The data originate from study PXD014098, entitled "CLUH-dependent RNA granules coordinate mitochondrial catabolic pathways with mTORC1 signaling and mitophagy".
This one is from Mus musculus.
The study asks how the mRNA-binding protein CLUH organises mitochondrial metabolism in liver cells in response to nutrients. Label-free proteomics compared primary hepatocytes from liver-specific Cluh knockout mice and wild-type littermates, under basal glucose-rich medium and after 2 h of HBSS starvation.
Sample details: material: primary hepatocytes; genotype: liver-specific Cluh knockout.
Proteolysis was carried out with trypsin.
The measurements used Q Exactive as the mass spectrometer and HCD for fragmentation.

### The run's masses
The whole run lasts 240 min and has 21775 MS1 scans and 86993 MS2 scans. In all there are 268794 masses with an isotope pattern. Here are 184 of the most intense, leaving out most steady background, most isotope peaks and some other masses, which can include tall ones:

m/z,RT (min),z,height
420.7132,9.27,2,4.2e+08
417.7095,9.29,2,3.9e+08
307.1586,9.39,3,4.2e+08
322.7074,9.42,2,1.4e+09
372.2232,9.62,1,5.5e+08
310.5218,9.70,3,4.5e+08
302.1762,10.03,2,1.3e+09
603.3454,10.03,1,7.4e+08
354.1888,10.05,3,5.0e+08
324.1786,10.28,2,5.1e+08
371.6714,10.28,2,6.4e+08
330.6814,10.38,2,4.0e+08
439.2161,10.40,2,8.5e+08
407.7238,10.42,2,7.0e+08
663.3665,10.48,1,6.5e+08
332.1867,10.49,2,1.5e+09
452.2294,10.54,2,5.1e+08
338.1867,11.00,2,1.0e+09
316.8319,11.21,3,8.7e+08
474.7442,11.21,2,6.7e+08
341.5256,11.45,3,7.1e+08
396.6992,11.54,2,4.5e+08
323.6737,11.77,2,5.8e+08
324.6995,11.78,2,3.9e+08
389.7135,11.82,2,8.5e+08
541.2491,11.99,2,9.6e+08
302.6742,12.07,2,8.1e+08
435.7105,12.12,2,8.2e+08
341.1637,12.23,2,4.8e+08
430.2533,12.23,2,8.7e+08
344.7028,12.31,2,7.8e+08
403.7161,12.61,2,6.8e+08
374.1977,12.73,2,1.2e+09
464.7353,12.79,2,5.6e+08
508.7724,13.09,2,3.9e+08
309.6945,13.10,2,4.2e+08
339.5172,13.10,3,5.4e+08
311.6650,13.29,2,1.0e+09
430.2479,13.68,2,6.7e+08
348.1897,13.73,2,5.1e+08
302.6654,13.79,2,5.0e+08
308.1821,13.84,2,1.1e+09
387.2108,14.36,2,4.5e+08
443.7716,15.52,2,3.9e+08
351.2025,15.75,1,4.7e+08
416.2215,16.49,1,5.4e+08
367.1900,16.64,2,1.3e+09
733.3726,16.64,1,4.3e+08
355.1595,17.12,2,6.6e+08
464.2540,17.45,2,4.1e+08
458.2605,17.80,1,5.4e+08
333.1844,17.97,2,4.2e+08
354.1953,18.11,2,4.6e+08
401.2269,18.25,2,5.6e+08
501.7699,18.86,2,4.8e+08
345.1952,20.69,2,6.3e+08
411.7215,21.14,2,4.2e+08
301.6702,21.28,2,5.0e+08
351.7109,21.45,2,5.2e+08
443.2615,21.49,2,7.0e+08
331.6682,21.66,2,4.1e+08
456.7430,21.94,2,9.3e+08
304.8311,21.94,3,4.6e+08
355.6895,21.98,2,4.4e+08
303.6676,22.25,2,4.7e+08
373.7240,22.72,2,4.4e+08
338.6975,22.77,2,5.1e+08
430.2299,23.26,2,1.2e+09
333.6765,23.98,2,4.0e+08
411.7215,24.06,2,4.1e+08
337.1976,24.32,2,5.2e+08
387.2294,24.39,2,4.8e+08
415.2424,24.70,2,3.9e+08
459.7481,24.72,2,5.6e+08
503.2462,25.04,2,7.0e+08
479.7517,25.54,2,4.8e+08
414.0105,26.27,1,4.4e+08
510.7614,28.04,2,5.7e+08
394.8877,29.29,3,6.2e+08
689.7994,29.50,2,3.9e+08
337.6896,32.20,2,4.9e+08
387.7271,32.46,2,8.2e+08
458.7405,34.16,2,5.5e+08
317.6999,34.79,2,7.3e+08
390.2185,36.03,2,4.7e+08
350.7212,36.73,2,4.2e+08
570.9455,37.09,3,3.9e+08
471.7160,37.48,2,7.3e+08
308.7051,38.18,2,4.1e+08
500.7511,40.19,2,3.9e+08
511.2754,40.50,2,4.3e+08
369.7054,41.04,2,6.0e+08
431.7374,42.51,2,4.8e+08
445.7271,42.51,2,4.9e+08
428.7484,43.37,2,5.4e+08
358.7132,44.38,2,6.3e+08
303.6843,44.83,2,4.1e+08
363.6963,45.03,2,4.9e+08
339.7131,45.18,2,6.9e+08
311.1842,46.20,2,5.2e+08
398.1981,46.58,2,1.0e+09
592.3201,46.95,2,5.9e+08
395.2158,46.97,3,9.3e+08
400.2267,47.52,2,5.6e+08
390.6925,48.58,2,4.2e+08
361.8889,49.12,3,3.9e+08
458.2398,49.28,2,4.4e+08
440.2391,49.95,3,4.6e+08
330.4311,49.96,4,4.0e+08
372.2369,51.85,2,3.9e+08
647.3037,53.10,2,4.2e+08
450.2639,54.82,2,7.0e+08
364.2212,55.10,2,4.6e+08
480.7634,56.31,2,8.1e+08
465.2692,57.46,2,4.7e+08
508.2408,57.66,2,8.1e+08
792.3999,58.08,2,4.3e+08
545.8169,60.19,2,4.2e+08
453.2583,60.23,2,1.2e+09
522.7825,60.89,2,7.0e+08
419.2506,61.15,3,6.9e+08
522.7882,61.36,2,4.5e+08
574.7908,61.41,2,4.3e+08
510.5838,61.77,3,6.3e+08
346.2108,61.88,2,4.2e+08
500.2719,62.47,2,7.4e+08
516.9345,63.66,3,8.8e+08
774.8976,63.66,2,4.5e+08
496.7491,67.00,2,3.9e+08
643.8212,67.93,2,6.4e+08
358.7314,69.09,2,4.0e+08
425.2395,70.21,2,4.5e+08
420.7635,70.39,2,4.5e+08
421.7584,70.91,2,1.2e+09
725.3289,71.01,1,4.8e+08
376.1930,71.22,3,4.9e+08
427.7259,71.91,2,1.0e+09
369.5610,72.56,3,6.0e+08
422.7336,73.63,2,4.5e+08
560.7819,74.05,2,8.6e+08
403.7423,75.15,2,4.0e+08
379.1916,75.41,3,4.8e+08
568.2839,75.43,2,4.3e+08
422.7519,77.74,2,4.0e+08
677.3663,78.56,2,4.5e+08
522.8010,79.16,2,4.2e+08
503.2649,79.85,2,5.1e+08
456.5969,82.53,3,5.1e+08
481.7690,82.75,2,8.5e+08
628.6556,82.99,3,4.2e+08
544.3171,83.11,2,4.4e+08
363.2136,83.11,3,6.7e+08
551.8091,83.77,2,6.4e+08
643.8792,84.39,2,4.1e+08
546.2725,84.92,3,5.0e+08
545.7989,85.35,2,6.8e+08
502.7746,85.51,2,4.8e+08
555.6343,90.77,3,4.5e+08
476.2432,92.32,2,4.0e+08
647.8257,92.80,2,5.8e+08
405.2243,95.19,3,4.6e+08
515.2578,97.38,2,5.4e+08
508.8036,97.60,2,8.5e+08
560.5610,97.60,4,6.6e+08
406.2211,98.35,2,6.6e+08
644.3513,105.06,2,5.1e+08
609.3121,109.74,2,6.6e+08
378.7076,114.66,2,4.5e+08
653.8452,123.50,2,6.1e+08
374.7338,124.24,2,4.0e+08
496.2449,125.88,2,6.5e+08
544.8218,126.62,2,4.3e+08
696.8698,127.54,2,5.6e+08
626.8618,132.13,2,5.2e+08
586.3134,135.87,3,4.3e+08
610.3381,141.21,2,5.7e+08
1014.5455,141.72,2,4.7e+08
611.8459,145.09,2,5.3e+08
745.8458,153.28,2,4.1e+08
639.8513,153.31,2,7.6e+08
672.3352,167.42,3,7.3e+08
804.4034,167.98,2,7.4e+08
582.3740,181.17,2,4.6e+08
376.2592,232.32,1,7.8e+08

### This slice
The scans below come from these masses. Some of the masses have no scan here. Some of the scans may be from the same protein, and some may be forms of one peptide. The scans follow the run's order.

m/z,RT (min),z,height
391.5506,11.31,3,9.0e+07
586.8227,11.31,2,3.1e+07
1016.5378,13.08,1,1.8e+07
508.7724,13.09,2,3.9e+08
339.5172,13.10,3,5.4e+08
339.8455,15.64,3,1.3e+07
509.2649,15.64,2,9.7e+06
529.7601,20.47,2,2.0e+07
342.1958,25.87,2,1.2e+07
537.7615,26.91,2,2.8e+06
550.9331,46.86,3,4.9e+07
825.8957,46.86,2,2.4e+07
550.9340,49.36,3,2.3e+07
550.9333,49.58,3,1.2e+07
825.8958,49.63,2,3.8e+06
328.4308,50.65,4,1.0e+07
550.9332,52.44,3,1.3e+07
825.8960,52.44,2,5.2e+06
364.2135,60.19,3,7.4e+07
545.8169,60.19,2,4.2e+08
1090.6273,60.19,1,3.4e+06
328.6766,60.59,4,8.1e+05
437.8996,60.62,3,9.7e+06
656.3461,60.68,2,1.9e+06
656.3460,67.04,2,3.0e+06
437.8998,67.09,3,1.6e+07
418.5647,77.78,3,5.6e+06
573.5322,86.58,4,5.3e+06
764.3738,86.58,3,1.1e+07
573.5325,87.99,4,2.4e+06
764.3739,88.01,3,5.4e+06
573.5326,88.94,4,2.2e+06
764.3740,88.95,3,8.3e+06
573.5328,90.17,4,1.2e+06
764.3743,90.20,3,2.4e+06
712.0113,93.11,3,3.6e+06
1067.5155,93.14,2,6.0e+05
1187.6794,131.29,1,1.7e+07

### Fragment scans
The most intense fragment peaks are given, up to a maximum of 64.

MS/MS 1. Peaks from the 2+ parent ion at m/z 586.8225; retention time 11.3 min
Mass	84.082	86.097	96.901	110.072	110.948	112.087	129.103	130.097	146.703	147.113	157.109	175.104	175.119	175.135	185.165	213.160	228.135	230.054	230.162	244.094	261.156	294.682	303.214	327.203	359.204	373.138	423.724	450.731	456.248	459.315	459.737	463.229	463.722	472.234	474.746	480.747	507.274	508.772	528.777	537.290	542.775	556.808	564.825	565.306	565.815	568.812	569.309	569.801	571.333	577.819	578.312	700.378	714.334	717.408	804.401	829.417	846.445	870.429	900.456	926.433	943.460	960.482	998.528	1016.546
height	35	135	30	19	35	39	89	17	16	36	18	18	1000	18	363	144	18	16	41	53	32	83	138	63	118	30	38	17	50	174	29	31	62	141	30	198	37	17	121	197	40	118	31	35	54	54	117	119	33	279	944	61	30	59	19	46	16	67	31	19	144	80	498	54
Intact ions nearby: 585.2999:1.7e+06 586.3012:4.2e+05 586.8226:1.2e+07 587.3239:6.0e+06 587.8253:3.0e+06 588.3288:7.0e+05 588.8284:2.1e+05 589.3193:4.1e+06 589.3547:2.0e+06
Peptide call: VLNEEERKR [99%]
Fragment annotation:
84.082: immonium K-NH3
86.097: immonium L/I
112.087: immonium R-NH3
157.109: y1-H2O
175.119: y1
185.165: a2
213.160: b2
228.135: int. LN
244.094: int. NE
294.682: y4^2
303.214: y2
327.203: b3
359.204: y5^2
373.138: int. NEE
423.724: y6^2
456.248: b4
459.315: y3
472.234: y7-NH3^2
480.747: y7^2
528.777: y8-NH3^2
537.290: y8^2
571.333: y4-NH3
577.819: precursor-H2O^2
578.312: precursor-NH3^2
700.378: y5-NH3
714.334: b6
717.408: y5
829.417: y6-NH3
846.445: y6
870.429: b7
943.460: y7-NH3
960.482: y7
998.528: b8

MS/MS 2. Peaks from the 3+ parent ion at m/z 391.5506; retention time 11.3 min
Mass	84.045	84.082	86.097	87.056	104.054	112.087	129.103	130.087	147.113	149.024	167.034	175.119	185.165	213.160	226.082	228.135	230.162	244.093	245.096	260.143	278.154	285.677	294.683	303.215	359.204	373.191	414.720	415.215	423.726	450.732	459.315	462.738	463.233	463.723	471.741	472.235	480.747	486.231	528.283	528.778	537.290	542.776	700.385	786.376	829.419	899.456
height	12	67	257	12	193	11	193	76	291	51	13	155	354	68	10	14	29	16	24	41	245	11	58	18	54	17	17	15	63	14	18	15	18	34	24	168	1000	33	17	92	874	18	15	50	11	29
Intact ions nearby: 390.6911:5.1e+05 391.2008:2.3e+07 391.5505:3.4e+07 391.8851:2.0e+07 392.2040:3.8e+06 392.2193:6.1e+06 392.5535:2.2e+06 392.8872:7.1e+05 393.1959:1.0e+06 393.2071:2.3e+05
Same neutral mass as scan 1, in a different charge state and at about the same time. The peaks in common include that scan's y1, y2, y3, y4^2, y5^2, y6^2, y7^2 and y8^2.
Peptide call: VLNEEERKR [99%]
Fragment annotation:
84.045: immonium E-H2O
84.082: immonium K-NH3
86.097: immonium L/I
87.056: immonium N
112.087: immonium R-NH3
175.119: y1
185.165: a2
213.160: b2
226.082: int. NE-H2O
228.135: int. LN
230.162: y3^2
244.093: int. NE
285.677: y4-H2O^2
294.683: y4^2
303.215: y2
359.204: y5^2
414.720: y6-H2O^2
415.215: y6-NH3^2
423.726: y6^2
459.315: y3
471.741: y7-H2O^2
472.235: y7-NH3^2
480.747: y7^2
528.283: y8-H2O^2
528.778: y8-NH3^2
537.290: y8^2
829.419: y6-NH3

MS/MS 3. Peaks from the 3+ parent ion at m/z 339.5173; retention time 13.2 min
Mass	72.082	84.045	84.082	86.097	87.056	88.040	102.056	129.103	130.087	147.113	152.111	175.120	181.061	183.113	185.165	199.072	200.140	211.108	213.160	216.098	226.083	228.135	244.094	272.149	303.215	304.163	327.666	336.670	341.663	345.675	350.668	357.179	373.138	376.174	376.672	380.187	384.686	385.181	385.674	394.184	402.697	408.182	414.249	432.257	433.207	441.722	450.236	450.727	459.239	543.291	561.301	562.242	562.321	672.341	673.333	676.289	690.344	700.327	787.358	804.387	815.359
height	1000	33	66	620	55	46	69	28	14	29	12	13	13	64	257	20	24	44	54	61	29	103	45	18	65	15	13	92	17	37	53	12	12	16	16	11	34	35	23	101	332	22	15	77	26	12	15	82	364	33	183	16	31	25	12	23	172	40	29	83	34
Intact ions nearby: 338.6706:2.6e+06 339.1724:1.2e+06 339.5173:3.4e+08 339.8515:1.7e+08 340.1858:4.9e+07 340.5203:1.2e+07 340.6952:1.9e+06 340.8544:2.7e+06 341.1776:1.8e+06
Compared with scan 2, the neutral mass is about 156.10 Da lighter. Recurring here: scan 2's b2. Shifted by that mass, divided by the ion's charge: that scan's y2 to 147.113 (y1 here), y3 to 303.215 (y2 here), y3^2 to 152.111 (y2^2 here), y6^2 to 345.675 (y5^2 here), y7^2 to 402.697 (y6^2 here).
Peptide call: VLNEEERK [99%]
Fragment annotation:
72.082: immonium V
84.045: immonium E-H2O
84.082: immonium K-NH3
86.097: immonium L/I
87.056: immonium N
102.056: immonium E
129.103: y1-H2O
130.087: y1-NH3
147.113: y1
152.111: y2^2
185.165: a2
200.140: int. LN-CO
213.160: b2
216.098: int. NE-CO
226.083: int. NE-H2O
228.135: int. LN
244.094: int. NE
272.149: y4-H2O^2
303.215: y2
336.670: y5-H2O^2
345.675: y5^2
357.179: int. LNE
373.138: int. NEE
394.184: y6-NH3^2
402.697: y6^2
414.249: y3-H2O
432.257: y3
450.236: y7-H2O^2
450.727: y7-NH3^2
459.239: y7^2
543.291: y4-H2O
561.301: y4
690.344: y5
787.358: y6-NH3
804.387: y6

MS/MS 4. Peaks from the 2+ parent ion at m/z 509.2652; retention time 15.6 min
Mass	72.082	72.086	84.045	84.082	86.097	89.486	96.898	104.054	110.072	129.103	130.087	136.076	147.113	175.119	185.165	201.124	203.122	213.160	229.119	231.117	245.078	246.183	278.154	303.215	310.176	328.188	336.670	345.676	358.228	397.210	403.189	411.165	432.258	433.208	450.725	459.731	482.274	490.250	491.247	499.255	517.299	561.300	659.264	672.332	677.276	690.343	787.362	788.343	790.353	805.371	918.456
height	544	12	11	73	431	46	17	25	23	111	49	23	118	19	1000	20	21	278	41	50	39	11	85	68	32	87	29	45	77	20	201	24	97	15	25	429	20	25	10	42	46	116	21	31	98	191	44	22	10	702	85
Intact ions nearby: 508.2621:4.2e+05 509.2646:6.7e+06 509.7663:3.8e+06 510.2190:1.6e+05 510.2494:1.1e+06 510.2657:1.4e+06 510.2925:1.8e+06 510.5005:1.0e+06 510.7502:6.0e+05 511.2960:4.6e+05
Relative to scan 3, the neutral mass is about 0.99 Da heavier. Shared peaks include scan 3's b2, y1, y2, y3, y4, y5 and y5^2. Moved by the same mass, divided by the ion's charge: scan 3's y6 to 805.371, y6^2 to 403.189, y7^2 to 459.731.
Peptide call: VLN[+0.9840]EEERK [99%]
Fragment annotation:
72.082: immonium V
84.045: immonium E-H2O
84.082: immonium K-NH3
86.097: immonium L/I
129.103: y1-H2O
130.087: y1-NH3
147.113: y1
185.165: a2
201.124: int. LN[+0.9840]-CO
213.160: b2
229.119: int. LN[+0.9840]
245.078: int. N[+0.9840]E
303.215: y2
310.176: b3-H2O
328.188: b3
336.670: y5-H2O^2
345.676: y5^2
403.189: y6^2
432.258: y3
450.725: y7-H2O^2
459.731: y7^2
561.300: y4
672.332: y5-H2O
690.343: y5
787.362: y6-H2O
788.343: y6-NH3
805.371: y6
918.456: y7

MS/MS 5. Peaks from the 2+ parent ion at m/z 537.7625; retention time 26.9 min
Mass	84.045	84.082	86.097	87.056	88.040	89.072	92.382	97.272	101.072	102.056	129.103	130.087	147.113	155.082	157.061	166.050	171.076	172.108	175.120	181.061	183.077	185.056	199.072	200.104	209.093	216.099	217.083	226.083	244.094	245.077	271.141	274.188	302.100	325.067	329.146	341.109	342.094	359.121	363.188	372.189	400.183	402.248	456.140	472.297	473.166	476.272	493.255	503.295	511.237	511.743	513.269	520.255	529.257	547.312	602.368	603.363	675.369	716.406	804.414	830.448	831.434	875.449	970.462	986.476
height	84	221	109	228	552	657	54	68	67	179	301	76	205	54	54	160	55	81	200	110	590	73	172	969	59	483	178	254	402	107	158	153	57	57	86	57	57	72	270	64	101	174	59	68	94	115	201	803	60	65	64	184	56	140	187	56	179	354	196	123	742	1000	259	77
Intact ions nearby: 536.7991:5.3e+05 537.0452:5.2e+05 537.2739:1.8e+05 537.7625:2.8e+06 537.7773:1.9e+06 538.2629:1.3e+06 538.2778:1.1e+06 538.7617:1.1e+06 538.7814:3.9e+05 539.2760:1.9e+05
Peptide call: NEDNVTQVR [99%]
Fragment annotation:
84.045: immonium E-H2O
87.056: a1
88.040: immonium D
101.072: immonium Q
102.056: immonium E
175.120: y1
216.099: a2
226.083: b2-H2O
244.094: b2
274.188: y2
329.146: int. DNV
341.109: b3-H2O
342.094: b3-NH3
359.121: b3
402.248: y3
456.140: b4-NH3
473.166: b4
503.295: y4
602.368: y5
716.406: y6
831.434: y7

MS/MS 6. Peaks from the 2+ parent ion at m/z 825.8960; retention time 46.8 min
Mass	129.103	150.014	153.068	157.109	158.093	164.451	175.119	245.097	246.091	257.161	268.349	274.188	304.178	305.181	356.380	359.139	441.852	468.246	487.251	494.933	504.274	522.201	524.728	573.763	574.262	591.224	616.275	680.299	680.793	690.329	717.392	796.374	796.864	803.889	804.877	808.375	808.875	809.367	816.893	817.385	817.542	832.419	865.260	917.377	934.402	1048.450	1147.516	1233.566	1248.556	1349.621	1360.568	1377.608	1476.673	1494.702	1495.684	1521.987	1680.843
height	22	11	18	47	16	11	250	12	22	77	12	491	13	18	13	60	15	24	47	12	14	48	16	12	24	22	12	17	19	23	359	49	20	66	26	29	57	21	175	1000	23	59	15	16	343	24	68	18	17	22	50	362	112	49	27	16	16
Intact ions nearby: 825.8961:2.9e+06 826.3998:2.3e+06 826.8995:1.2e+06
Peptide call: RFNSANEDNVTQ[+0.9840]VR [99%]
Fragment annotation:
157.109: y1-H2O
158.093: y1-NH3
175.119: y1
257.161: y2-NH3
274.188: y2
304.178: b2
504.274: y4
524.728: b9^2
574.262: b10^2
616.275: b11-NH3^2
680.299: b12-H2O^2
680.793: b12-NH3^2
690.329: b6
717.392: y6
816.893: precursor-H2O^2
817.385: precursor-NH3^2
832.419: y7
917.377: b8-NH3
934.402: b8
1048.450: b9
1147.516: b10
1233.566: y11
1248.556: b11
1349.621: a12
1360.568: b12-NH3
1377.608: b12
1476.673: b13
1494.702: y13

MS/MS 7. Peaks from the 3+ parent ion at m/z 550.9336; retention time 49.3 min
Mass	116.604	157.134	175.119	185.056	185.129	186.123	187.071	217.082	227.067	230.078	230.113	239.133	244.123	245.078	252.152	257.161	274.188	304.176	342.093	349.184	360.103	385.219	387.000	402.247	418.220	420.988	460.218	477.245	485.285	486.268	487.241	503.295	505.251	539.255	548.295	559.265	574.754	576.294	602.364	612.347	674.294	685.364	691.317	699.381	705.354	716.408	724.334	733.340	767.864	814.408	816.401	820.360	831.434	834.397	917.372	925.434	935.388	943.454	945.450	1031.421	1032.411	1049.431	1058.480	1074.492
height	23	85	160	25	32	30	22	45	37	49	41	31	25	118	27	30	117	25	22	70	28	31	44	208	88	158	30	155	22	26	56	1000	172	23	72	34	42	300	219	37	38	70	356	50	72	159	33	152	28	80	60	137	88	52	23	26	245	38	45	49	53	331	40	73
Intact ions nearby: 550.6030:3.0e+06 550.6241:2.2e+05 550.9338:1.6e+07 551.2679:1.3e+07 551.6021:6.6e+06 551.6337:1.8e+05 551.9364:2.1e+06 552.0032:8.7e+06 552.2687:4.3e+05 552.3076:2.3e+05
Same neutral mass as scan 6, at another charge, but 3 min later. A modification may sit on another residue here, which would move the fragments between the two sites. Shared peaks include that scan's b2, y1 and y2.
Peptide call: RFNSAN[+0.9840]EDNVTQVR [99%]
Fragment annotation:
175.119: y1
187.071: int. AN[+0.9840]
217.082: int. N[+0.9840]E-CO
227.067: int. N[+0.9840]E-H2O
230.078: int. DN
230.113: int. TQ
244.123: b4-H2O^2
245.078: int. N[+0.9840]E
252.152: y4^2
257.161: y2-NH3
274.188: y2
304.176: b2
342.093: int. N[+0.9840]ED-H2O
360.103: int. N[+0.9840]ED
385.219: y3-NH3
402.247: y3
418.220: b3
485.285: y4-H2O
486.268: y4-NH3
487.241: b4-H2O
503.295: y4
505.251: b4
548.295: a5
559.265: b5-NH3
574.754: b10^2
576.294: b5
602.364: y5
674.294: b6-NH3
691.317: b6
699.381: y6-NH3
716.408: y6
814.408: y7-NH3
820.360: b7
831.434: y7
917.372: b8-H2O
935.388: b8
943.454: y8-NH3
1031.421: b9-H2O
1032.411: b9-NH3
1049.431: b9
1058.480: y9-NH3

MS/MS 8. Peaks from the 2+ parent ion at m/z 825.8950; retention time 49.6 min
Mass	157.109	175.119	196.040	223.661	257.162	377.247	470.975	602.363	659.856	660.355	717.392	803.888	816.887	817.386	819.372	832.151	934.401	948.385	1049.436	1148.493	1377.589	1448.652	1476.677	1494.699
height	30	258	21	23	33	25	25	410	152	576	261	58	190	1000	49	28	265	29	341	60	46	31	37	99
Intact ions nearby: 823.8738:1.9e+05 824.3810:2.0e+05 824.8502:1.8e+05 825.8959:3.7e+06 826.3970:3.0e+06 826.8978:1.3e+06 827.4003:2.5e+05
Same precursor as scan 6, but 3 min later. A modification may sit on another residue here, which would move the fragments between the two sites. Recurring here: scan 6's b8, b12, b13, y1, y6 and y13.
Peptide call: RFNSANEDN[+0.9840]VTQVR [99%]
Fragment annotation:
157.109: y1-H2O
175.119: y1
257.162: y2-NH3
602.363: y5
717.392: y6
816.887: precursor-H2O^2
817.386: precursor-NH3^2
819.372: b7
934.401: b8
1049.436: b9
1148.493: b10
1377.589: b12
1476.677: b13
1494.699: y13

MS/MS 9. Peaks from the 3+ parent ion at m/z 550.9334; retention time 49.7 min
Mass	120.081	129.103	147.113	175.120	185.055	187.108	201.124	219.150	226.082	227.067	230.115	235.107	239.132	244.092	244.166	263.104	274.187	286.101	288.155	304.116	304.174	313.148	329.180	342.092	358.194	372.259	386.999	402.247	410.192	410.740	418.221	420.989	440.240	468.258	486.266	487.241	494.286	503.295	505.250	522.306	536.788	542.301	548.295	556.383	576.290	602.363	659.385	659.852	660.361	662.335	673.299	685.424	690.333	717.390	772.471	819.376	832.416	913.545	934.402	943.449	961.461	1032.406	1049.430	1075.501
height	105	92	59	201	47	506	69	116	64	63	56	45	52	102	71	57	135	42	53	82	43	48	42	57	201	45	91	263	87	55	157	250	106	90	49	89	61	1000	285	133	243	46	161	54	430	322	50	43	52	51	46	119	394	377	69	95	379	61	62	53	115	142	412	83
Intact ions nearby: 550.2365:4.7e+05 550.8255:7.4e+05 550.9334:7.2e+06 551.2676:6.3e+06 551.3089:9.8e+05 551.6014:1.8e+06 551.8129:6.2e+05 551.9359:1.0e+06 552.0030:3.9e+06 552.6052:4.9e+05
Same precursor as scan 7 and at about the same time. A modification may sit on another residue here, which would move the fragments between the two sites. Recurring here: that scan's b4, b5, b9, y1, y2, y3, y4 and y5.
Peptide call: RFNSANEDN[+0.9840]VTQVR [99%]
Fragment annotation:
120.081: immonium F
175.120: y1
201.124: int. VT
226.082: int. NE-H2O
230.115: int. TQ
244.092: int. NE
274.187: y2
304.174: b2
329.180: int. VTQ
402.247: y3
410.192: b7^2
418.221: b3
486.266: y4-NH3
487.241: b4-H2O
503.295: y4
505.250: b4
548.295: a5
576.290: b5
602.363: y5
662.335: a6
690.333: b6
717.390: y6
819.376: b7
832.416: y7
934.402: b8
943.449: y8-H2O
961.461: y8
1032.406: b9-NH3
1049.430: b9
1075.501: y9

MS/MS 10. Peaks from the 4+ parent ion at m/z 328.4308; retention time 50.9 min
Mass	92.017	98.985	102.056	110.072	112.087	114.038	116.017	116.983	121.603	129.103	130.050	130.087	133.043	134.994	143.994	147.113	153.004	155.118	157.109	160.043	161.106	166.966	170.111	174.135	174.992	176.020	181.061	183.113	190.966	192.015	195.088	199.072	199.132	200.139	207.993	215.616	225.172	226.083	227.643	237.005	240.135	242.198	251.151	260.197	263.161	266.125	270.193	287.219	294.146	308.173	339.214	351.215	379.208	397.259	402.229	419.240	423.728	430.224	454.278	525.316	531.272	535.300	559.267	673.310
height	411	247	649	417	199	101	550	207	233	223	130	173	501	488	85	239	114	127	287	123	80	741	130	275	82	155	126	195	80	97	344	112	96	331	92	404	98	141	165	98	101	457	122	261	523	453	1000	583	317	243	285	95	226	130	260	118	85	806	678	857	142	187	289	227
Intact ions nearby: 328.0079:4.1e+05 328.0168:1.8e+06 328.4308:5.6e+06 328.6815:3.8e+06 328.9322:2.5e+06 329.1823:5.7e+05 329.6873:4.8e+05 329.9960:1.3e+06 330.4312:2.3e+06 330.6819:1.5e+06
Peptide call: RLC[+57.0215]ENIAGHLK [99%]
Fragment annotation:
102.056: immonium E
110.072: immonium H
112.087: immonium R-NH3
129.103: y1-H2O
130.087: y1-NH3
133.043: immonium C(cam)
147.113: y1
199.132: y3^2
215.616: b3^2
227.643: y4^2
242.198: a2
260.197: y2
263.161: y5^2
266.125: int. AGH
270.193: b2
308.173: int. GHL
379.208: int. IAGH
397.259: y3
402.229: a3
430.224: b3
454.278: y4
525.316: y5
531.272: a4
559.267: b4
673.310: b5

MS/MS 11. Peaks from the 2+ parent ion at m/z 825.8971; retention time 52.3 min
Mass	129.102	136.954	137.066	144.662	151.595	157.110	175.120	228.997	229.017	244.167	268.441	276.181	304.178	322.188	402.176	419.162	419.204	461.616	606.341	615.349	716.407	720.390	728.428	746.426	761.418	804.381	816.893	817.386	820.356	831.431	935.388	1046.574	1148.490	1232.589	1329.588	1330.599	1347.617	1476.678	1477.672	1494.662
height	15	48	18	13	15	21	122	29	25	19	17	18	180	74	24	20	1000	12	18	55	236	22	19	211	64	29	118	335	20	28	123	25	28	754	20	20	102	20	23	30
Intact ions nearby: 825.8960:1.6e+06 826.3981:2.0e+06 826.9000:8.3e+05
The same neutral mass as scan 7, in a different charge state, but 3 min later. A modification may sit on another residue here, which would move the fragments between the two sites. Recurring here: that scan's b2, b7, b8, y1, y6 and y7.
Peptide call: RFN[+0.9840]SANEDNVTQVR [99%]
Fragment annotation:
157.110: y1-H2O
175.120: y1
276.181: a2
304.178: b2
402.176: b3-NH3
419.204: b3
716.407: y6
816.893: precursor-H2O^2
817.386: precursor-NH3^2
820.356: b7
831.431: y7
935.388: b8
1148.490: b10
1232.589: y11
1330.599: y12-NH3
1347.617: y12
1476.678: b13
1477.672: y13-NH3

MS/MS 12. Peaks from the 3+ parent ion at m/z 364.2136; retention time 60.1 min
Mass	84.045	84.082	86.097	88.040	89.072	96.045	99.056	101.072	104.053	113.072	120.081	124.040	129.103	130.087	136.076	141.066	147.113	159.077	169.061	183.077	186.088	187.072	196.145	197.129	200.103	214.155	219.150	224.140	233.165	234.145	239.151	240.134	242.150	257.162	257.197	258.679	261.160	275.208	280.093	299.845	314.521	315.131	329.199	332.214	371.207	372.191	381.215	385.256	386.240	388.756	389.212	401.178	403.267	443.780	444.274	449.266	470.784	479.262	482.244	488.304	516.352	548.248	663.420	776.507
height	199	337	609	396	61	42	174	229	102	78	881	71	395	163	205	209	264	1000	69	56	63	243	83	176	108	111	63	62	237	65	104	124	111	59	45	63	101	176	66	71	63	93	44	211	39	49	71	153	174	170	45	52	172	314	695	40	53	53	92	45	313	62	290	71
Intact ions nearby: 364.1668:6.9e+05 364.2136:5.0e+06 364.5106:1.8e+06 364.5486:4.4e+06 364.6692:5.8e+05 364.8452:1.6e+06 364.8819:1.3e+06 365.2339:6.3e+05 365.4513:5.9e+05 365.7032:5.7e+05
Peptide call: DAQLFIQKK [99%]
Fragment annotation:
84.045: immonium Q-NH3
84.082: immonium K-NH3
86.097: immonium L/I
88.040: a1
101.072: immonium Q
120.081: immonium F
129.103: y1-H2O
130.087: y1-NH3
147.113: y1
159.077: a2
169.061: b2-H2O
187.072: b2
200.103: int. AQ
214.155: int. QL-CO
233.165: int. LF-CO
242.150: int. QL
257.162: int. QK
257.197: y2-H2O
258.679: y4^2
261.160: int. LF
275.208: y2
315.131: b3
332.214: y5^2
385.256: y3-H2O
386.240: y3-NH3
388.756: y6^2
403.267: y3
444.274: y7-NH3^2
488.304: y8^2
516.352: y4
663.420: y5
776.507: y6

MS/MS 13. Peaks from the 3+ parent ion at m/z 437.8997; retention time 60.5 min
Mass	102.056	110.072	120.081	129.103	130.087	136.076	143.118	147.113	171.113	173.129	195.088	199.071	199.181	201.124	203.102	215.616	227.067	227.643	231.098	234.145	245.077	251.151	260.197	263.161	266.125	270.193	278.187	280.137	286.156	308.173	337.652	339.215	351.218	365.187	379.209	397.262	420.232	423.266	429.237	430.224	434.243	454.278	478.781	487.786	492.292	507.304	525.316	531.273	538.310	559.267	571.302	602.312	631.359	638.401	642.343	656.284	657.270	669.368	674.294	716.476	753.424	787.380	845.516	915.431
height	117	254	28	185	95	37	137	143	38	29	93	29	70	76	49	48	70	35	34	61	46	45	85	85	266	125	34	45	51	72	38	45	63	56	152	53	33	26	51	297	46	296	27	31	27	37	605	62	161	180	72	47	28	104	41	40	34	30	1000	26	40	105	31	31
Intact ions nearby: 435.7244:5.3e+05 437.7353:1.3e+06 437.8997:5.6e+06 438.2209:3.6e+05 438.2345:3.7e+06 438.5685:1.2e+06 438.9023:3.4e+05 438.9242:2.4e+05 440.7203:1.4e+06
Against scan 10, this peptide measures about 0.98 Da heavier. The peaks in common include that scan's b3^2, b4, y1, y2, y4, y4^2, y5 and y5^2. Moved by the same mass: that scan's b5 to 674.294.
Peptide call: RLC[+57.0215]EN[+0.9840]IAGHLK [99%]
Fragment annotation:
102.056: immonium E
110.072: immonium H
129.103: y1-H2O
130.087: y1-NH3
147.113: y1
195.088: int. GH
215.616: b3^2
227.067: int. EN[+0.9840]-H2O
227.643: y4^2
245.077: int. EN[+0.9840]
251.151: int. HL
260.197: y2
263.161: y5^2
266.125: int. AGH
270.193: b2
280.137: b4^2
308.173: int. GHL
337.652: b5^2
379.209: int. IAGH
430.224: b3
454.278: y4
525.316: y5
531.273: a4
559.267: b4
638.401: y6
656.284: b5-H2O
657.270: b5-NH3
674.294: b5
753.424: y7
787.380: b6
915.431: b8

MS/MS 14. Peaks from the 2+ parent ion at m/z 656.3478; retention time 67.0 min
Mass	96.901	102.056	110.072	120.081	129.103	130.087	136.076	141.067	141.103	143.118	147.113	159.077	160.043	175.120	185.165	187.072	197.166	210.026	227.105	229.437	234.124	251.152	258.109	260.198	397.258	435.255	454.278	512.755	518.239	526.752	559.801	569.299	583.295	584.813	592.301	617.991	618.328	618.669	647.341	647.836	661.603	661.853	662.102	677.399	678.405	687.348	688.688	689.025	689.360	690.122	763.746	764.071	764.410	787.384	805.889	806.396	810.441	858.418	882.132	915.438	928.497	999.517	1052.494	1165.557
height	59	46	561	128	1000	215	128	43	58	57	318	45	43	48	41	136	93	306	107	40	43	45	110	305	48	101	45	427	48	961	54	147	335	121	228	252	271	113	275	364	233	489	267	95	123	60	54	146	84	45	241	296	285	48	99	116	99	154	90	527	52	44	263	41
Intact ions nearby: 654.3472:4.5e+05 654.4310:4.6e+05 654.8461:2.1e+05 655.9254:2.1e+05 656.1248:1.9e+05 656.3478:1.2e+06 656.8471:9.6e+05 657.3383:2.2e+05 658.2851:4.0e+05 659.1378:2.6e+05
The same neutral mass as scan 13, in a different charge state, but 6 min later. Recurring here: that scan's b6, b8, y1, y2 and y4.
Peptide call: RLC[+57.0215]EN[+0.9840]IAGHLK [80%]
Fragment annotation:
102.056: immonium E
110.072: immonium H
129.103: y1-H2O
130.087: y1-NH3
147.113: y1
251.152: int. HL
260.198: y2
397.258: y3
454.278: y4
512.755: y9-H2O^2
518.239: b9-NH3^2
526.752: b9^2
583.295: b10^2
647.341: precursor-H2O^2
647.836: precursor-NH3^2
787.384: b6
858.418: b7
915.438: b8
1052.494: b9

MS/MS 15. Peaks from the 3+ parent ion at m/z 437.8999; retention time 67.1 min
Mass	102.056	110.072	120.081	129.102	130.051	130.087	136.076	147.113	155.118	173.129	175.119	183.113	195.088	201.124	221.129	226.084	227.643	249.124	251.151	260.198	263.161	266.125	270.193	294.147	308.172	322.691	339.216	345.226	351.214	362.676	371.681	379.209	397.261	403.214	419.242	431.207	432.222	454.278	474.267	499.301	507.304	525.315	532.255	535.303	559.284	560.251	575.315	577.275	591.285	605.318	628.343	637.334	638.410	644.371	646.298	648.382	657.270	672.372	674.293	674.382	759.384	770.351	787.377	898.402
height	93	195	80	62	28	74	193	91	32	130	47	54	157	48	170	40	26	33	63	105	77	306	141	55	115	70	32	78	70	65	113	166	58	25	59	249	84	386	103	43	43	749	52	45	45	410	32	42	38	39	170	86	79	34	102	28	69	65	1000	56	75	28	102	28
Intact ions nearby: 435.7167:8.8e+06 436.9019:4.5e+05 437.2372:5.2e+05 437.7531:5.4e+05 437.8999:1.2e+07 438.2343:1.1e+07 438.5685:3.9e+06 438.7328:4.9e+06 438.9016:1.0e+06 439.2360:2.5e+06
Same precursor as scan 13, but 7 min later. The peaks in common include that scan's b5, b6, y1, y2, y4, y4^2, y5 and y5^2.
Peptide call: RLC[+57.0215]EN[+0.9840]IAGHLK [75%]
Fragment annotation:
102.056: immonium E
110.072: immonium H
129.102: y1-H2O
130.087: y1-NH3
147.113: y1
195.088: int. GH
227.643: y4^2
251.151: int. HL
260.198: y2
263.161: y5^2
266.125: int. AGH
270.193: b2
308.172: int. GHL
379.209: int. IAGH
397.261: y3
432.222: precursor-NH3^3
454.278: y4
525.315: y5
646.298: a5
657.270: b5-NH3
674.293: b5
759.384: a6
770.351: b6-NH3
787.377: b6

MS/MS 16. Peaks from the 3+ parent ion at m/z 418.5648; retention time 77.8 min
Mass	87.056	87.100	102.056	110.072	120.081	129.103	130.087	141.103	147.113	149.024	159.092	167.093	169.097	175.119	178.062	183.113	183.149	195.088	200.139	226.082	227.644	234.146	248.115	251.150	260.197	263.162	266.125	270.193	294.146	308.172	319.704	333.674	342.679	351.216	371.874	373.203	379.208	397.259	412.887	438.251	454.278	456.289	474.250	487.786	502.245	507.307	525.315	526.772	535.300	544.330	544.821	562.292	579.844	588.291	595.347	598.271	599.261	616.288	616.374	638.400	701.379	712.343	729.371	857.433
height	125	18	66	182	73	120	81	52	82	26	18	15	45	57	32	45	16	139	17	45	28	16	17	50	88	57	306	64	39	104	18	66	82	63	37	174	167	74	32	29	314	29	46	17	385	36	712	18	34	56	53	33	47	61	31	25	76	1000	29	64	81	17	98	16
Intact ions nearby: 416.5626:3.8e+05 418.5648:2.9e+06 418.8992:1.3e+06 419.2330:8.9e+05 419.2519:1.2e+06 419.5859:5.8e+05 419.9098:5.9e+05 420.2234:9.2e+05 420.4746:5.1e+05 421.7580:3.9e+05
Against scan 10, the neutral mass is about 57.02 Da lighter. Shared peaks include scan 10's b2, y1, y2, y3, y4, y4^2, y5 and y5^2. Moved by the same mass: scan 10's b3 to 373.203, b4 to 502.245, b5 to 616.288.
Peptide call: RLCENIAGHLK [99%]
Fragment annotation:
87.056: immonium N
102.056: immonium E
110.072: immonium H
129.103: y1-H2O
130.087: y1-NH3
147.113: y1
167.093: int. GH-CO
195.088: int. GH
227.644: y4^2
251.150: int. HL
260.197: y2
263.162: y5^2
266.125: int. AGH
270.193: b2
308.172: int. GHL
319.704: y6^2
373.203: b3
379.208: int. IAGH
397.259: y3
412.887: precursor-NH3^3
454.278: y4
474.250: a4
502.245: b4
525.315: y5
588.291: a5
599.261: b5-NH3
616.288: b5
638.400: y6
701.379: a6
712.343: b6-NH3
729.371: b6
857.433: b8

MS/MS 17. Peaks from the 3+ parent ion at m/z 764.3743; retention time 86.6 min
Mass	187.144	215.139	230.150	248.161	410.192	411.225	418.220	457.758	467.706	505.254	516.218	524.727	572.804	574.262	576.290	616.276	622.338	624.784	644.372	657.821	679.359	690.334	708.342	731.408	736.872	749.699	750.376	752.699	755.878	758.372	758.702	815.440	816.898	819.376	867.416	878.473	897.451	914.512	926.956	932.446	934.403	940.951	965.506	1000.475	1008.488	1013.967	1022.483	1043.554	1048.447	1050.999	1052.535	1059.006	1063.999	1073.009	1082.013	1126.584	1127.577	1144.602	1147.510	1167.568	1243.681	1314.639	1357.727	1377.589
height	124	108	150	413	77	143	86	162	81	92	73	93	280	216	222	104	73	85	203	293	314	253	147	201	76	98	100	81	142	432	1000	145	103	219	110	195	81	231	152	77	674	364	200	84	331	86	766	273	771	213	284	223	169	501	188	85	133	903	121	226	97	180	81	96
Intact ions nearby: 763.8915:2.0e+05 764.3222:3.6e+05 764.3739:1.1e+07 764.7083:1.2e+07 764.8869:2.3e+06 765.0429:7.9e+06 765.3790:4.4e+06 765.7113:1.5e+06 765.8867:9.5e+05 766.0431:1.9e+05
Against scan 7, the neutral mass is about 640.32 Da heavier. Shared peaks include that scan's b3, b4 and b5. Moved by the same mass: scan 7's y1 to 815.440 (y6 here), y2 to 914.512 (y7 here).
Peptide call: RFNSANEDNVTQ[+0.9840]VRTFYTK [99%]
Fragment annotation:
230.150: y2-H2O
248.161: y2
410.192: b7^2
411.225: y3
418.220: b3
457.758: y7^2
467.706: b8^2
505.254: b4
516.218: b9-NH3^2
524.727: b9^2
572.804: y9^2
574.262: b10^2
576.290: b5
616.276: b11-NH3^2
622.338: y10^2
624.784: b11^2
679.359: y11^2
690.334: b6
736.872: y12^2
758.372: precursor-H2O^3
758.702: precursor-NH3^3
815.440: y6
816.898: b14^2
819.376: b7
867.416: b15^2
914.512: y7
934.403: b8
940.951: b16^2
1013.967: b17-NH3^2
1022.483: b17^2
1043.554: y8
1048.447: b9
1059.006: y18-H2O^2
1063.999: b18-H2O^2
1073.009: b18^2
1126.584: y9-H2O
1127.577: y9-NH3
1144.602: y9
1147.510: b10
1243.681: y10

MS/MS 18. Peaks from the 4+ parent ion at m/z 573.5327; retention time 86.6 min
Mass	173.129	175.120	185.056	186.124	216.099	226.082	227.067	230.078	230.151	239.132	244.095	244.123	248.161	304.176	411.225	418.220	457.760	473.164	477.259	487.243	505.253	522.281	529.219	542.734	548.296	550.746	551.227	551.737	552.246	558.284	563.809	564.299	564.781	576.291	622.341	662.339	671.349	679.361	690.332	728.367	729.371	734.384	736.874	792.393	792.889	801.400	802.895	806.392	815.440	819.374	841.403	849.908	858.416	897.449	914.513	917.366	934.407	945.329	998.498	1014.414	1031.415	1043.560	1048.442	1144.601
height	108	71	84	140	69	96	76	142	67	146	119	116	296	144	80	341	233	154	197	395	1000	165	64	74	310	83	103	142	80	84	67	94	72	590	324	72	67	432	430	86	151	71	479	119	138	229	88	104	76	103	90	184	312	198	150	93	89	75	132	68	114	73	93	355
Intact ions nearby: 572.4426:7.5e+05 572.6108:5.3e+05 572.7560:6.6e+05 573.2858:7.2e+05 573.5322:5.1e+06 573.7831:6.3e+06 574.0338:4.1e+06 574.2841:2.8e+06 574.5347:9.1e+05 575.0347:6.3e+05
The same neutral mass as scan 17, in a different charge state and at about the same time. Shared peaks include that scan's y6, y7, y7^2, y8, y9, y10^2, y11^2 and y12^2.
Peptide call: RFNSANEDNVTQ[+0.9840]VRTFYTK [99%]
Fragment annotation:
216.099: int. NE-CO
226.082: int. NE-H2O
230.078: int. DN
230.151: y2-H2O
244.095: int. NE
244.123: b4-H2O^2
248.161: y2
304.176: b2
411.225: y3
418.220: b3
457.760: y7^2
473.164: int. NEDN
477.259: a4
487.243: b4-H2O
505.253: b4
522.281: y8^2
548.296: a5
576.291: b5
622.341: y10^2
662.339: a6
679.361: y11^2
690.332: b6
728.367: y12-NH3^2
736.874: y12^2
792.393: y13-H2O^2
792.889: y13-NH3^2
801.400: y13^2
815.440: y6
819.374: b7
849.908: y14-NH3^2
858.416: y14^2
914.513: y7
934.407: b8
1031.415: b9-NH3
1043.560: y8
1048.442: b9
1144.601: y9

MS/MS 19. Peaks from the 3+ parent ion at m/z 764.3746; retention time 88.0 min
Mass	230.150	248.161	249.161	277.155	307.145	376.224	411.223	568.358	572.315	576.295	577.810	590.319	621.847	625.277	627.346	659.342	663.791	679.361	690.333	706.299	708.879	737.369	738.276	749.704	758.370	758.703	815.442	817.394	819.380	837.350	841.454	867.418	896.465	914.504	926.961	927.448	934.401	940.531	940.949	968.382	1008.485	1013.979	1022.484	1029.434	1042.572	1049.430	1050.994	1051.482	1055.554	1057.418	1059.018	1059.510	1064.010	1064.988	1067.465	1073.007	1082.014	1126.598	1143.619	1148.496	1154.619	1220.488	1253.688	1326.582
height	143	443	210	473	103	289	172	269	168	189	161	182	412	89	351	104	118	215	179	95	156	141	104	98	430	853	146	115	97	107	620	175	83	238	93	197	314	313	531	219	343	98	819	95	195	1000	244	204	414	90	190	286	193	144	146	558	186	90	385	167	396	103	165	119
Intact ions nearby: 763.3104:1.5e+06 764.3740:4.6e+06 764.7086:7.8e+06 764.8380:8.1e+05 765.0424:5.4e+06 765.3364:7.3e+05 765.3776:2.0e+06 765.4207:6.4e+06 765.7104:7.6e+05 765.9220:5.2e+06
The same neutral mass as scan 18, in a different charge state. A modification may sit on another residue here, which would move the fragments between the two sites. The peaks in common include scan 18's b6, b7, b8, y2, y3, y6, y7 and y11^2.
Peptide call: RFNSANEDN[+0.9840]VTQVRTFYTK [99%]
Fragment annotation:
230.150: y2-H2O
248.161: y2
411.223: y3
572.315: y9^2
576.295: b5
621.847: y10^2
625.277: b11^2
659.342: y5
679.361: y11^2
690.333: b6
758.370: precursor-H2O^3
758.703: precursor-NH3^3
815.442: y6
819.380: b7
867.418: b15^2
914.504: y7
934.401: b8
940.949: b16^2
1013.979: b17-NH3^2
1022.484: b17^2
1042.572: y8
1049.430: b9
1064.010: b18-H2O^2
1073.007: b18^2
1126.598: y9-NH3
1143.619: y9
1148.496: b10

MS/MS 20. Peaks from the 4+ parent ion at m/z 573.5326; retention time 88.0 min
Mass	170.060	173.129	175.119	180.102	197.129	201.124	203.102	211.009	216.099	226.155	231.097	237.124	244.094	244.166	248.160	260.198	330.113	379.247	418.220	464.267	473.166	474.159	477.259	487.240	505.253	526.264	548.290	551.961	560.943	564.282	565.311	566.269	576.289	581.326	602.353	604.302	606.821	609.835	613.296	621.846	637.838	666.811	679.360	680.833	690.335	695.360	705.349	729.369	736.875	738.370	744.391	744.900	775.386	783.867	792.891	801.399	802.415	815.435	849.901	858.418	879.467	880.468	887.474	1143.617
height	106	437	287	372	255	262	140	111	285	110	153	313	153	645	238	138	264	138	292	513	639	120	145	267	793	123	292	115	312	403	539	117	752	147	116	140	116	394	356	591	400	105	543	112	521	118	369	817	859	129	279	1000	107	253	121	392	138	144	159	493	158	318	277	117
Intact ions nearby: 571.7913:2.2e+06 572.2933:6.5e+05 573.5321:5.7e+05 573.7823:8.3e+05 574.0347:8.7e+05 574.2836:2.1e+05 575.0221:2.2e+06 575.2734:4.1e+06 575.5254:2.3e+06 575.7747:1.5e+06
The same neutral mass as scan 17, at another charge. A modification may sit on another residue here, which would move the fragments between the two sites. The peaks in common include scan 17's b3, b4, b5, b6, y2, y6, y11^2 and y12^2.
Peptide call: RFNSANEDN[+0.9840]VTQVRTFYTK [98%]
Fragment annotation:
248.160: y2
418.220: b3
477.259: a4
487.240: b4-H2O
505.253: b4
576.289: b5
621.846: y10^2
679.360: y11^2
690.335: b6
736.875: y12^2
801.399: y13^2
815.435: y6
849.901: y14-NH3^2
858.418: y14^2
1143.617: y9

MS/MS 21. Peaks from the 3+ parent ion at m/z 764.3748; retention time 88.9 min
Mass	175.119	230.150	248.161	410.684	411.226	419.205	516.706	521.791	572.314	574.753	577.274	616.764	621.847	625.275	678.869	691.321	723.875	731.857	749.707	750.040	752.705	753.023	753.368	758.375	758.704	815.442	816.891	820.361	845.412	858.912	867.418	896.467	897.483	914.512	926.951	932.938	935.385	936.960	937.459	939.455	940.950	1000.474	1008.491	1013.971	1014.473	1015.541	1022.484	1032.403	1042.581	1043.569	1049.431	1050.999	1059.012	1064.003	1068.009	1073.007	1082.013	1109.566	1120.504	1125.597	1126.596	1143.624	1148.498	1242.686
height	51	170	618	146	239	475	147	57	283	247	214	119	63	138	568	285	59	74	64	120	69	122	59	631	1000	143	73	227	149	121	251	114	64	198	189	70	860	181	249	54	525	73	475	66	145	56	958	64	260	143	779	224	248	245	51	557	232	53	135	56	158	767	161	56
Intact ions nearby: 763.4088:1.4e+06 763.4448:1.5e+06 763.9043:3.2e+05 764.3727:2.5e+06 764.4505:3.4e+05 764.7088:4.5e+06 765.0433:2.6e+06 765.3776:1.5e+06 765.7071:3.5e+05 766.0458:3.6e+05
Same precursor as scan 19. A modification may sit on another residue here, which would move the fragments between the two sites. Recurring here: that scan's y2, y3, y6, y7, y8, y9, y9^2 and y10^2.
Peptide call: RFN[+0.9840]SANEDNVTQVRTFYTK [98%]
Fragment annotation:
230.150: y2-H2O
248.161: y2
410.684: b7^2
411.226: y3
419.205: b3
516.706: b9-NH3^2
521.791: y8^2
572.314: y9^2
574.753: b10^2
577.274: b5
616.764: b11-NH3^2
621.847: y10^2
625.275: b11^2
678.869: y11^2
691.321: b6
758.375: precursor-H2O^3
758.704: precursor-NH3^3
815.442: y6
816.891: b14^2
820.361: b7
867.418: b15^2
897.483: y7-NH3
914.512: y7
935.385: b8
936.960: y16^2
937.459: y16^2 isotope
940.950: b16^2
1013.971: b17-NH3^2
1014.473: b17-NH3^2 isotope
1022.484: b17^2
1032.403: b9-NH3
1042.581: y8
1049.431: b9
1059.012: y18-H2O^2
1064.003: b18-H2O^2
1068.009: y18^2
1073.007: b18^2
1120.504: a10
1126.596: y9-NH3
1143.624: y9
1148.498: b10
1242.686: y10

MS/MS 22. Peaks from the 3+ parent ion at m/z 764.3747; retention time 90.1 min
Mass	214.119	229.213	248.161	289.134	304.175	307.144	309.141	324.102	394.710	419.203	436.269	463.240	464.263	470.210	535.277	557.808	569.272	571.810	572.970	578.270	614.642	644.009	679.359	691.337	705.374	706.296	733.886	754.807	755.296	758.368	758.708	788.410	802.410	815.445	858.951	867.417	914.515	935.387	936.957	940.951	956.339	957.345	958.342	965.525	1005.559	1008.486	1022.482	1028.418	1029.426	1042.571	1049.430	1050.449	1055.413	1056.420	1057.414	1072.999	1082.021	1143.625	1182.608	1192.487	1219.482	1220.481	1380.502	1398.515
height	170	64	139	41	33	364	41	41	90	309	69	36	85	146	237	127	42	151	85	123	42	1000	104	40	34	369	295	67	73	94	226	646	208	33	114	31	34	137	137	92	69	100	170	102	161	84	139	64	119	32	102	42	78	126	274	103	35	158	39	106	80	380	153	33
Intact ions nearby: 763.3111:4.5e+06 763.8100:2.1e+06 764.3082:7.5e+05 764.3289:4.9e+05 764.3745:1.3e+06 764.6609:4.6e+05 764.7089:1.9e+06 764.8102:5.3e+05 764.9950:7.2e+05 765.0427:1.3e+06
Same precursor as scan 19, but 2 min later. A modification may sit on another residue here, which would move the fragments between the two sites. The peaks in common include that scan's b16^2, b17^2, b18^2, y2, y6, y7, y8 and y9.
Peptide call: RFN[+0.9840]SANEDNVTQVRTFYTK [98%]
Fragment annotation:
248.161: y2
304.175: b2
419.203: b3
758.368: precursor-H2O^3
758.708: precursor-NH3^3
815.445: y6
867.417: b15^2
914.515: y7
935.387: b8
936.957: y16^2
940.951: b16^2
1022.482: b17^2
1042.571: y8
1049.430: b9
1072.999: b18^2
1143.625: y9

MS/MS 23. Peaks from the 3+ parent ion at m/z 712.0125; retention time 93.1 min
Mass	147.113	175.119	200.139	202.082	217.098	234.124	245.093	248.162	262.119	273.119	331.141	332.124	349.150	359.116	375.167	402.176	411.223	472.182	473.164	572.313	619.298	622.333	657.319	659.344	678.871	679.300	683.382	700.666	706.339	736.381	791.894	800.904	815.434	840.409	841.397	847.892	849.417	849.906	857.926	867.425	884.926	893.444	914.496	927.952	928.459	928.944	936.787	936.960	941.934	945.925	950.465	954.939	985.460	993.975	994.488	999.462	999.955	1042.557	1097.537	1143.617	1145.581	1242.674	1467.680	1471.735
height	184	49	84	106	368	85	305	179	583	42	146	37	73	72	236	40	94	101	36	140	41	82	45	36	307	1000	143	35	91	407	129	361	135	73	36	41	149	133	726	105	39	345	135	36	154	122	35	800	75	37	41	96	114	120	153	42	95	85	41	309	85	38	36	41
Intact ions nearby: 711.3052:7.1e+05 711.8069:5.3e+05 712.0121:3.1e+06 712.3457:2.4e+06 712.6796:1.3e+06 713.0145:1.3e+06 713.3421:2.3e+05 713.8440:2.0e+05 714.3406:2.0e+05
Relative to scan 17, the neutral mass is about 157.09 Da lighter. Recurring here: that scan's y2, y3, y6 and y7.
Peptide call: FNSANEDNVTQVRTFYTK [99%]
Fragment annotation:
147.113: y1
202.082: int. NS
234.124: a2
245.093: b2-NH3
248.162: y2
262.119: b2
273.119: int. NSA
331.141: b3-H2O
332.124: b3-NH3
349.150: b3
402.176: b4-H2O
411.223: y3
473.164: int. NEDN
572.313: y9^2
659.344: y5
678.871: y11^2
706.339: precursor-NH3^3
736.381: y12^2
791.894: y13-H2O^2
800.904: y13^2
815.434: y6
849.417: y14-NH3^2
857.926: y14^2
884.926: y15-NH3^2
893.444: y15^2
914.496: y7
927.952: y16-H2O^2
928.459: y16-NH3^2
936.960: y16^2
985.460: b17-H2O^2
993.975: y17^2
1042.557: y8
1143.617: y9
1242.674: y10
1471.735: y12

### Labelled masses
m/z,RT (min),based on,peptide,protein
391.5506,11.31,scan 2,VLNEEERKR,Cat
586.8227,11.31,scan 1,VLNEEERKR,Cat
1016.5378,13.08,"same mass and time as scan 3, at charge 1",VLNEEERK,Cat
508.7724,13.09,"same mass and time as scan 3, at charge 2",VLNEEERK,Cat
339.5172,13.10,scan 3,VLNEEERK,Cat
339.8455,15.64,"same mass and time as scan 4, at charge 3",VLN[+0.9840]EEERK,Cat
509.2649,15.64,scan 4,VLN[+0.9840]EEERK,Cat
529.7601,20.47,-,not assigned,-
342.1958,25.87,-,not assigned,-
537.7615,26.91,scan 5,NEDNVTQVR,Cat
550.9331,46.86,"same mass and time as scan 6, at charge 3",RFNSANEDNVTQ[+0.9840]VR,Cat
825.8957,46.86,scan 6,RFNSANEDNVTQ[+0.9840]VR,Cat
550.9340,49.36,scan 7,RFNSAN[+0.9840]EDNVTQVR,Cat
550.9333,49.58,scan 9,RFNSANEDN[+0.9840]VTQVR,Cat
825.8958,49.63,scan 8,RFNSANEDN[+0.9840]VTQVR,Cat
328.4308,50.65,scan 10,RLC[+57.0215]ENIAGHLK,Cat
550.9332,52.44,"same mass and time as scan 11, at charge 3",RFN[+0.9840]SANEDNVTQVR,Cat
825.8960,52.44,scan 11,RFN[+0.9840]SANEDNVTQVR,Cat
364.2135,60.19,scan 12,DAQLFIQKK,Cat
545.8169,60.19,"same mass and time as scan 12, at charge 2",DAQLFIQKK,Cat
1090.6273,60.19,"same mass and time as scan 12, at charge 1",DAQLFIQKK,Cat
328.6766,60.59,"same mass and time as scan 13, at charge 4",RLC[+57.0215]EN[+0.9840]IAGHLK,Cat
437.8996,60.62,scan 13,RLC[+57.0215]EN[+0.9840]IAGHLK,Cat
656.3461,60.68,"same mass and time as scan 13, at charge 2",RLC[+57.0215]EN[+0.9840]IAGHLK,Cat
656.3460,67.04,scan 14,RLC[+57.0215]EN[+0.9840]IAGHLK (uncertain),"Cat, if the peptide is right"
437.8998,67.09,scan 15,RLC[+57.0215]EN[+0.9840]IAGHLK (uncertain),"Cat, if the peptide is right"
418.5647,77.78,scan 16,RLCENIAGHLK,Cat
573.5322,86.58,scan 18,RFNSANEDNVTQ[+0.9840]VRTFYTK,Cat
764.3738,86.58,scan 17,RFNSANEDNVTQ[+0.9840]VRTFYTK,Cat
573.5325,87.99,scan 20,RFNSANEDN[+0.9840]VTQVRTFYTK,Cat
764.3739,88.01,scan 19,RFNSANEDN[+0.9840]VTQVRTFYTK,Cat
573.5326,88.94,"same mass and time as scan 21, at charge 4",RFN[+0.9840]SANEDNVTQVRTFYTK,Cat
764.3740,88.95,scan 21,RFN[+0.9840]SANEDNVTQVRTFYTK,Cat
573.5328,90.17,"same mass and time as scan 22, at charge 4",RFN[+0.9840]SANEDNVTQVRTFYTK,Cat
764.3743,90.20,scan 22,RFN[+0.9840]SANEDNVTQVRTFYTK,Cat
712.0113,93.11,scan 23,FNSANEDNVTQVRTFYTK,Cat
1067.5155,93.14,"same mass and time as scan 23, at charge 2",FNSANEDNVTQVRTFYTK,Cat
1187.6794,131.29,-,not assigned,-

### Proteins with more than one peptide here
- Scans 1, 2, 3, 4, 5, 6, 7, 8, 9, 10, 11, 12, 13, 16, 17, 18, 19, 20, 21, 22 and 23: 8 peptides of Catalase (Cat, P24270). These scans cover residues 431-477 of its 527 residues. Scans 14 and 15 may belong here too.